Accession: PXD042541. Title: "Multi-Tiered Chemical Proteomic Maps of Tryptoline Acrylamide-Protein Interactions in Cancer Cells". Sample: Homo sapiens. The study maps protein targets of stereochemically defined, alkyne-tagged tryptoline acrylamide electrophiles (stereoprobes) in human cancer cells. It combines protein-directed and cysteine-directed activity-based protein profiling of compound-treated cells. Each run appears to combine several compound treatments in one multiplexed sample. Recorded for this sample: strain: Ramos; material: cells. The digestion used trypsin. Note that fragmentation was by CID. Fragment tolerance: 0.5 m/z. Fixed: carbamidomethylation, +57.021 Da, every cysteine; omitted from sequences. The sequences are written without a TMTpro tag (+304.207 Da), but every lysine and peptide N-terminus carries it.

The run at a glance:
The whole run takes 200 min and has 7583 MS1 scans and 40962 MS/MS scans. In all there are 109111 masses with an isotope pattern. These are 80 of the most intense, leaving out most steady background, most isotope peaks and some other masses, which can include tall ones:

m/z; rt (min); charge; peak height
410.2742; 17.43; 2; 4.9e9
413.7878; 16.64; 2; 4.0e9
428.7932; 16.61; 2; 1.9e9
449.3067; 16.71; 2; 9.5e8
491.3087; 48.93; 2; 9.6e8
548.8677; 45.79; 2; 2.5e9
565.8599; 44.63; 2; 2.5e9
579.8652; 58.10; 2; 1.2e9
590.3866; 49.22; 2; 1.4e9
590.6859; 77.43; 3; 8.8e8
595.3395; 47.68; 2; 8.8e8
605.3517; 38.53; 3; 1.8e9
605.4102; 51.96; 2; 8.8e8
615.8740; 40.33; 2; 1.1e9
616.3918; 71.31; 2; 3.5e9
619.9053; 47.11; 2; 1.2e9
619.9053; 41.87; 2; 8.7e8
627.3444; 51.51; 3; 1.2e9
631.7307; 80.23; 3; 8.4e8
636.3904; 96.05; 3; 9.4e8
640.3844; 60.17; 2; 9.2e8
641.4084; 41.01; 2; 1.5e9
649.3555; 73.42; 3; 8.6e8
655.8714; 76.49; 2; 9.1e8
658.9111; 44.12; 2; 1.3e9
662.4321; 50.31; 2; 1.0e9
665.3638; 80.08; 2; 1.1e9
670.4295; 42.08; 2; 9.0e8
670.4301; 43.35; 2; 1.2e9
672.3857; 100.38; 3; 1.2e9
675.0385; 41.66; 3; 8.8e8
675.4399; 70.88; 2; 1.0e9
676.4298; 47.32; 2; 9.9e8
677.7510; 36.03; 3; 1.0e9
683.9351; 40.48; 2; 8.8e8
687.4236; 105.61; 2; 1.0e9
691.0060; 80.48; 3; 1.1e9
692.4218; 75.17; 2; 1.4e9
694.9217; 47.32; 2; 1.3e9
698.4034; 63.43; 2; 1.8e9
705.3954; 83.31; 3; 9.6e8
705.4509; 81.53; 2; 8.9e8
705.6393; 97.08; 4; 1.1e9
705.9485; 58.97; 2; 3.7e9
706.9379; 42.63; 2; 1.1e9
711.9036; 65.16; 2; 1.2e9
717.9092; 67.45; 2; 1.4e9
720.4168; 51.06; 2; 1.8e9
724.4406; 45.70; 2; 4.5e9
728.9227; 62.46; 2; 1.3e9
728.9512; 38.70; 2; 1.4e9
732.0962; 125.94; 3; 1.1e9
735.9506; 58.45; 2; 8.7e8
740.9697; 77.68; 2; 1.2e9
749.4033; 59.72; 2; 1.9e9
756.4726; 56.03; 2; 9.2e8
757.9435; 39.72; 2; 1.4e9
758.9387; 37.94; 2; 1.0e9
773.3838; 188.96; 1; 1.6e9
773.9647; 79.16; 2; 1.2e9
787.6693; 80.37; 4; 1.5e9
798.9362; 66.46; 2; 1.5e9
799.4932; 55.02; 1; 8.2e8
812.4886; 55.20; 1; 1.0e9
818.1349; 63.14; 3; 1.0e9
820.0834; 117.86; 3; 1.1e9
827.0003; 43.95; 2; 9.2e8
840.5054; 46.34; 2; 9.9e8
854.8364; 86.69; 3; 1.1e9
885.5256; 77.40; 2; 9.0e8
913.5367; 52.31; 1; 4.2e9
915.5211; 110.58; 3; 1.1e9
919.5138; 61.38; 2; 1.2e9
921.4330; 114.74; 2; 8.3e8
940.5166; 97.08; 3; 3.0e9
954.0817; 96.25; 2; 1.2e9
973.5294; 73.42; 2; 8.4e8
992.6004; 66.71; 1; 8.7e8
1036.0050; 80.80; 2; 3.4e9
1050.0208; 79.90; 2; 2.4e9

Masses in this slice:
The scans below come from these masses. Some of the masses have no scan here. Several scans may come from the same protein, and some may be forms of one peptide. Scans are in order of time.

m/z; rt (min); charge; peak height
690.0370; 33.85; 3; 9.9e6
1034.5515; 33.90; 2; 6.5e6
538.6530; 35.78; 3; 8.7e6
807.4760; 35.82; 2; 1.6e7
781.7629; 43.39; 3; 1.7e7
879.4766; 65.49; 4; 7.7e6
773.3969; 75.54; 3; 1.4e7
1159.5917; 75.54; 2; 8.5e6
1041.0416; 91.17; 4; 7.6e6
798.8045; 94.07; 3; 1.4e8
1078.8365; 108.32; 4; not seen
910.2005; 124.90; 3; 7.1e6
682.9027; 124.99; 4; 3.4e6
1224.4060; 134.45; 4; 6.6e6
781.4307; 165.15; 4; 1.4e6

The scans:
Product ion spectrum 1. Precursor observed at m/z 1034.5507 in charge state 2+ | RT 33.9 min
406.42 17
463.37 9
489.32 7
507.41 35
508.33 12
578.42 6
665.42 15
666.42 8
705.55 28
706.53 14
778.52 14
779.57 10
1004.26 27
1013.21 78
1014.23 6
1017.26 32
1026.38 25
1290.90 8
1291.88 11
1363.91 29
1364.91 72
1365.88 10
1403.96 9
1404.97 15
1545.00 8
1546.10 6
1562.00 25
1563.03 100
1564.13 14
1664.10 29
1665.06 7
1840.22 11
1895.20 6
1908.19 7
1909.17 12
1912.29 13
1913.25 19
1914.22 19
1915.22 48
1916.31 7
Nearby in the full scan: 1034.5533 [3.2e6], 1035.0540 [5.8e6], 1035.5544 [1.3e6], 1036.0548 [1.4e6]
Fragment matches:
578.42 y5
665.42 y6 +S
778.52 y7 +L
1363.91 y13
1562.00 y15 +PT
406.42 b1 +T
507.41 b2 +T
705.55 b4 +PT
1290.90 b10
1403.96 b11 +L
1545.00 y15-17
489.32 b2-18
508.33 b2 M+1
666.42 y6 M+1
706.53 b4 M+1
1546.10 y15-17 M+1
Proposed peptide: TTPTPSTNSVLSTSTNR (prob. 90%)
Source protein: Serine/threonine-protein kinase MARK2 (MARK2, Q7KZI7)

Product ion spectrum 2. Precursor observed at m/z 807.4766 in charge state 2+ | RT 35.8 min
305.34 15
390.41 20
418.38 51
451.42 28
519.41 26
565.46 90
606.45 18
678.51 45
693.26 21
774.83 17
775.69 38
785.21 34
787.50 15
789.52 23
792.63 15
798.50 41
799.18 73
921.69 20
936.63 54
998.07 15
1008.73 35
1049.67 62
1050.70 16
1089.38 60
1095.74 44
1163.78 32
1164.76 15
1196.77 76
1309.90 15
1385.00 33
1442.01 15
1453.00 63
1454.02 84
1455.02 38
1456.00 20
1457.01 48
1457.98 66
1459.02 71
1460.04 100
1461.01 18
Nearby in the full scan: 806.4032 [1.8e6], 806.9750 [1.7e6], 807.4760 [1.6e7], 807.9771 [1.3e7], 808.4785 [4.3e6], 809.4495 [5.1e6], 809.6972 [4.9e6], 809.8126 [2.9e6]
Fragment matches:
451.42 y1 +K
565.46 y2 +N
678.51 y3 +I
921.69 y5 +NE
1008.73 y6 +S
1095.74 y7 +S
1196.77 y8 +T
418.38 b1 +L
519.41 b2 +T
606.45 b3 +S
936.63 b6 +SNE
1049.67 b7 +I
1163.78 b8 +N
789.52 b5-18
390.41 a1
798.50 parent-18(2+)
1050.70 b7 M+1
1164.76 b8 M+1
Proposed peptide: LTSSNEINK (prob. 99%)
Source protein: SR-related and CTD-associated factor 8 (SCAF8, Q9UPN6)

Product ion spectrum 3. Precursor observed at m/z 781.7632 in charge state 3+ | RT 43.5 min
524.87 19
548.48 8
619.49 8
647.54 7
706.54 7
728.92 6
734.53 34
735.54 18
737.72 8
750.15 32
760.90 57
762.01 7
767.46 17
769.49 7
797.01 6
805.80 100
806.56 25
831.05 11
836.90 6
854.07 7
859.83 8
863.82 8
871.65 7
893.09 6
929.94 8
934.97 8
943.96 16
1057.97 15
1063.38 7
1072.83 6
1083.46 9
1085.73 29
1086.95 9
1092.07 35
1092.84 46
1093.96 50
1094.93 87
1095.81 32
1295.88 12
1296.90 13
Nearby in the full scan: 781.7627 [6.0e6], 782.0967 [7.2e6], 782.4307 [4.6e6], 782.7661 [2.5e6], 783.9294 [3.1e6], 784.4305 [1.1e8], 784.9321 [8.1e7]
Fragment matches:
1295.88 y13
805.80 y16(2+) +ASR
619.49 b3 +NSL
734.53 b4 +D
524.87 b7(2+) +ASR
737.72 b12(2+)
836.90 b14(2+) +PT
893.09 b15(2+) +L
943.96 b16(2+) +T
854.07 y17-18(2+)
706.54 a4
735.54 b4 M+1
Proposed peptide: NSLDASRPAGLSPTLTPGER (prob. 90%)
Source protein: Transcription cofactor vestigial-like protein 4 (VGLL4, Q14135)

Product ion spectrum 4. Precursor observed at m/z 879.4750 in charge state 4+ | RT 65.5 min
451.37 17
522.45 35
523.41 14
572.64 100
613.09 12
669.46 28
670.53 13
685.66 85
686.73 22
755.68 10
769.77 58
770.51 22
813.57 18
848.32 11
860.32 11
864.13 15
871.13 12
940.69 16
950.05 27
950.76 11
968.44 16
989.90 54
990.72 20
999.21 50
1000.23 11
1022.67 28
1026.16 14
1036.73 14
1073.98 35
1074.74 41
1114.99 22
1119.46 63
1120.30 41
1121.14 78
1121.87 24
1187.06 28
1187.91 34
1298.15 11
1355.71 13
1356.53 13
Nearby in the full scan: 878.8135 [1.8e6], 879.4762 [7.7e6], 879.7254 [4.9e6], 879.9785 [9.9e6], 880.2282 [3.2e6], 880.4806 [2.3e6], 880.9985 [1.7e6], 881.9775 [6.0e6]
Fragment matches:
451.37 y1 +K
522.45 y2 +A
669.46 y3 +F
1036.73 y6 +DDH
989.90 y16(2+)
1073.98 y18(2+) +PA
1187.06 y20(2+) +PE
572.64 b4(2+)
685.66 b6(2+) +PE
769.77 b8(2+) +PA
968.44 b12(2+)
1298.15 b19(2+)
523.41 y2 M+1
670.53 y3 M+1
Proposed peptide: NYKEPEPAPNSVSITGSVDDHFAK (prob. 90%)
Source protein: Transcription cofactor vestigial-like protein 4 (VGLL4, Q14135)

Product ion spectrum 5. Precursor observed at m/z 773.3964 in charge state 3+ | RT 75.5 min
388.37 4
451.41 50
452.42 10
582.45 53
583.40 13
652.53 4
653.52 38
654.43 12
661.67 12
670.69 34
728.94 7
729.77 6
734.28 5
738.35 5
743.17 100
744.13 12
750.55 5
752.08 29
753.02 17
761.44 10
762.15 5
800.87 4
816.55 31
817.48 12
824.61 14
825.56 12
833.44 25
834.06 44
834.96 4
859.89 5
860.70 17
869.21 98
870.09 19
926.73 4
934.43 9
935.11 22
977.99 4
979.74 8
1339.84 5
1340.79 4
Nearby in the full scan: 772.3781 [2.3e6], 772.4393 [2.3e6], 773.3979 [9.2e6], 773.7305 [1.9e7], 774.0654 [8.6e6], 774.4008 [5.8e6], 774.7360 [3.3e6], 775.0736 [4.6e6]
Fragment matches:
451.41 y1 +K
582.45 y2 +M
653.52 y3 +A
816.55 y4 +Y
979.74 y5 +Y
834.06 y11(2+)
652.53 b3 +LAY
1339.84 b9
670.69 b9(2+)
752.08 b10(2+) +Y
833.44 b11(2+) +Y
869.21 b12(2+) +A
934.43 b13(2+) +M
661.67 b9-18(2+)
743.17 b10-18(2+)
824.61 b11-18(2+)
859.89 b12-18(2+)
452.42 y1 M+1
583.40 y2 M+1
654.43 y3 M+1
817.48 y4 M+1
1340.79 b9 M+1
Proposed peptide: LAYNENDNTYYAMK (prob. 90%)
Source protein: Calcium/calmodulin-dependent protein kinase kinase 2 (CAMKK2, Q96RR4)

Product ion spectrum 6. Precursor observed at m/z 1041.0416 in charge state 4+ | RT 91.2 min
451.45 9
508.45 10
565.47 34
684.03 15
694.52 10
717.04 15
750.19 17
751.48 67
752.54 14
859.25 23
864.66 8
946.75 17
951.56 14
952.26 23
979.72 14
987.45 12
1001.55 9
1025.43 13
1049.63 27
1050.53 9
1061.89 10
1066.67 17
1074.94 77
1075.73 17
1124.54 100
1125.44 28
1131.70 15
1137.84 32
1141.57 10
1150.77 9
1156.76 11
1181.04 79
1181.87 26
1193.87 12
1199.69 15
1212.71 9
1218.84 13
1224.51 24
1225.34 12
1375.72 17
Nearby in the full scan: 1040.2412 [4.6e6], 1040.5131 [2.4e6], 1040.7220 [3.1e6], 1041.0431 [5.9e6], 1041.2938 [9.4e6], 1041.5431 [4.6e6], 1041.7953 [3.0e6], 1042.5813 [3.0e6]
Fragment matches:
451.45 y1 +K
508.45 y2 +G
565.47 y3 +G
694.52 y4 +E
751.48 y5 +G
864.66 y6 +L
979.72 y7 +D
1066.67 y8 +S
952.26 b16(2+)
1025.43 b17(2+) +F
1074.94 b18(2+) +V
1124.54 b19(2+) +V
1181.04 b20(2+) +L
1375.72 b24(2+)
1049.63 y8-17
752.54 y5 M+1
1050.53 y8-17 M+1
Proposed peptide: LIAASSRPN(+0.98)QASSEGQFVVLSSSQSEESDLGEGGK (prob. 50%) / LIAASSRPNQ(+0.98)ASSEGQFVVLSSSQSEESDLGEGGK (prob. 15%) / LIAASSRPNQASSEGQFVVLSSSQSEESDLGEGGK isolated at M+1 (prob. 10%) / LIAASSRPNQASSEGQ(+0.98)FVVLSSSQSEESDLGEGGK (prob. 10%)
The 1 Da shift has two readings: isotope or deamidation.
Source protein: DCC-interacting protein 13-alpha (APPL1, Q9UKG1)

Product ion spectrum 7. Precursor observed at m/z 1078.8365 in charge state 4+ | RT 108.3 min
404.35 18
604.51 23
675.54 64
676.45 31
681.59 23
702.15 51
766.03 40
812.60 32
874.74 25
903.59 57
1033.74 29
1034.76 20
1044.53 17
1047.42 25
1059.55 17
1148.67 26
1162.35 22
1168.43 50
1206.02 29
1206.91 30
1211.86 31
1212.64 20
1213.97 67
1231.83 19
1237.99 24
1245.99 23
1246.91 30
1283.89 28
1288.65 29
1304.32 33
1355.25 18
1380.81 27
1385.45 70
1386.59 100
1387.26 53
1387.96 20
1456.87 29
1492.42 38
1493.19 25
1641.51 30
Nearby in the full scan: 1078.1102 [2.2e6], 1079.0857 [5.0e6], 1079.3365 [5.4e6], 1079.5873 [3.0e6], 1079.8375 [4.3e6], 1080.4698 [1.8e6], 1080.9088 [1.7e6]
Fragment matches:
681.59 y3 +TEK
702.15 y7(2+)
874.74 y10(2+) +ETD
903.59 y16(3+)
404.35 b1 +V
604.51 b3 +TV
675.54 b4 +A
1033.74 b7 +PFN
1231.83 b9 +PT
676.45 b4 M+1
1034.76 b7 M+1
Proposed peptide: VTVAPFNPTVCDALLDKDETDSSKDTEK (prob. 90%)
Source protein: S100P-binding protein (S100PBP, Q96BU1)

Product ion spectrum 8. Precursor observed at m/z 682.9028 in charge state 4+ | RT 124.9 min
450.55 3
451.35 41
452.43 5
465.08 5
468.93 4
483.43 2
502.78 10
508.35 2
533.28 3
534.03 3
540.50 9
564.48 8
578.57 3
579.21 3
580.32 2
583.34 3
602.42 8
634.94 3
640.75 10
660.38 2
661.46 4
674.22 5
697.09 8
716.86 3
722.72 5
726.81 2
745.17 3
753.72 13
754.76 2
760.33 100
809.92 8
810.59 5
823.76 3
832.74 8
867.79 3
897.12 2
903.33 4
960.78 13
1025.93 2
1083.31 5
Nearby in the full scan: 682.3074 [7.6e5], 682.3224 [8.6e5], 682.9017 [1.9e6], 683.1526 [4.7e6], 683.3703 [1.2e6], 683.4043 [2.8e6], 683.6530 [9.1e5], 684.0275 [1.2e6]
Fragment matches:
451.35 y1 +K
564.48 y2 +I
533.28 b2 +DL
640.75 b6(2+)
697.09 b7(2+) +L
753.72 b8(2+) +L
867.79 b10(2+) +LD
903.33 b11(2+) +A
960.78 b12(2+) +D
1083.31 b14(2+) +MN
661.46 y3-17
452.43 y1 M+1
Proposed peptide: DLKAENLLLDADMNIK (prob. 99%)
Source protein: Serine/threonine-protein kinase MARK2 (MARK2, Q7KZI7) (or a close relative)

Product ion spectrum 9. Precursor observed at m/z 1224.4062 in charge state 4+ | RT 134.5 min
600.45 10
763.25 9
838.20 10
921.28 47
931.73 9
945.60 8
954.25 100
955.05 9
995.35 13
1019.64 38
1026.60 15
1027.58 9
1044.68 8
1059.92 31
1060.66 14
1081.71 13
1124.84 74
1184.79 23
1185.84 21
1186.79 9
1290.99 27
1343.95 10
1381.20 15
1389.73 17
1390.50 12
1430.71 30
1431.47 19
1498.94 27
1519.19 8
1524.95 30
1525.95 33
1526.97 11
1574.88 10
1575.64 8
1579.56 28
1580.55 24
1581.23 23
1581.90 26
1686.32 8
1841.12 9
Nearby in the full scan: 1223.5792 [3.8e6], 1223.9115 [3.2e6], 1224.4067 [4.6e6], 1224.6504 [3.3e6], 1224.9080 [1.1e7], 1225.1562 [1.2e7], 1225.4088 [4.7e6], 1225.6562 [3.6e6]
Fragment matches:
1184.79 y9
1524.95 y12 +PQD
763.25 y12(2+)
1389.73 y20(2+)
1026.60 b7
838.20 b10(2+) +SEK
995.35 b14(2+)
1059.92 b15(2+) +E
1381.20 b18(2+) +PLK
921.28 b18(3+)
1430.71 b19(2+) +V
954.25 b19(3+)
1019.64 b21(3+) +PV
1081.71 b22(3+) +W
1686.32 b23(2+) +E
1498.94 b32(3+)
1027.58 b7 M+1
1185.84 y9 M+1
1525.95 y12 M+1
Proposed peptide: VAYEGSDSEKGEGAEPLKVPVWEPQDWQQQLVNIR (prob. 90%)
Source protein: Endonuclease III-like protein 1 (NTHL1, P78549)

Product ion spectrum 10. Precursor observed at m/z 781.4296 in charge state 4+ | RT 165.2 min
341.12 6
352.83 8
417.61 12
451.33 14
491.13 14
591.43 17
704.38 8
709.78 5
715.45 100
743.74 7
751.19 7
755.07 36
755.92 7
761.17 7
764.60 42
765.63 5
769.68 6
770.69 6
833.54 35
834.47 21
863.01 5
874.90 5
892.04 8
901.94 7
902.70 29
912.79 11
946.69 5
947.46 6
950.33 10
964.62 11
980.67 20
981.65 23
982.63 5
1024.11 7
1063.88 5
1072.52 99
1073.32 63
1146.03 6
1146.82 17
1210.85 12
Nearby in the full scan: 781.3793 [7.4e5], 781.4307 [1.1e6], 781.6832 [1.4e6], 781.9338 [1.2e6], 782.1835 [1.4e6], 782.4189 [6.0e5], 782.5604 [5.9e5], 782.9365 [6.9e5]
Fragment matches:
901.94 y13(2+)
1072.52 y16(2+) +PDQ
715.45 y16(3+)
591.43 b3 +SQA
704.38 b4 +L
833.54 b5 +E
417.61 b5(2+)
980.67 b6 +F
491.13 b6(2+)
834.47 b5 M+1
Proposed peptide: SQALEFPDQPDIAEDLKDLITR (prob. 60%)
Source protein: Calcium/calmodulin-dependent protein kinase kinase 2 (CAMKK2, Q96RR4), if the peptide is right

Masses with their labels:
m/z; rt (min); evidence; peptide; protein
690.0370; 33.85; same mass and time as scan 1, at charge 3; TTPTPSTNSVLSTSTNR; MARK2
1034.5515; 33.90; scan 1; TTPTPSTNSVLSTSTNR; MARK2
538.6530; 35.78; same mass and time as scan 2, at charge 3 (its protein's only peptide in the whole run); LTSSNEINK; SCAF8 (rests on one peptide)
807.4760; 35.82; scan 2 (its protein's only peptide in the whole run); LTSSNEINK; SCAF8 (rests on one peptide)
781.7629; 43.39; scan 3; NSLDASRPAGLSPTLTPGER; VGLL4
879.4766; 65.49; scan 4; NYKEPEPAPNSVSITGSVDDHFAK; VGLL4
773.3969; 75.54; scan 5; LAYNENDNTYYAMK; CAMKK2
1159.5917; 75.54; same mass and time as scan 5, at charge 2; LAYNENDNTYYAMK; CAMKK2
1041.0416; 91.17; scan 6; LIAASSRPN(+0.98)QASSEGQFVVLSSSQSEESDLGEGGK (uncertain); APPL1
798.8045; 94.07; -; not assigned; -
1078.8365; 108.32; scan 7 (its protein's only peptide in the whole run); VTVAPFNPTVCDALLDKDETDSSKDTEK; S100PBP (rests on one peptide)
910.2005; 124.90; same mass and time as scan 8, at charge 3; DLKAENLLLDADMNIK; MARK2 (or a close relative)
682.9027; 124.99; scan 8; DLKAENLLLDADMNIK; MARK2 (or a close relative)
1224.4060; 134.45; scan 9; VAYEGSDSEKGEGAEPLKVPVWEPQDWQQQLVNIR; NTHL1
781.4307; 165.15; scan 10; SQALEFPDQPDIAEDLKDLITR (uncertain); CAMKK2, if the peptide is right

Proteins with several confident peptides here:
- Scans 1 and 8: 2 peptides of Serine/threonine-protein kinase MARK2 (MARK2, Q7KZI7). These scans cover residues 175-190 and 466-482 of its 788 residues. 1 of the peptides could also come from a close relative.
- Scans 3 and 4: 2 peptides of Transcription cofactor vestigial-like protein 4 (VGLL4, Q14135). These scans cover residues 138-157 and 220-243 of its 290 residues.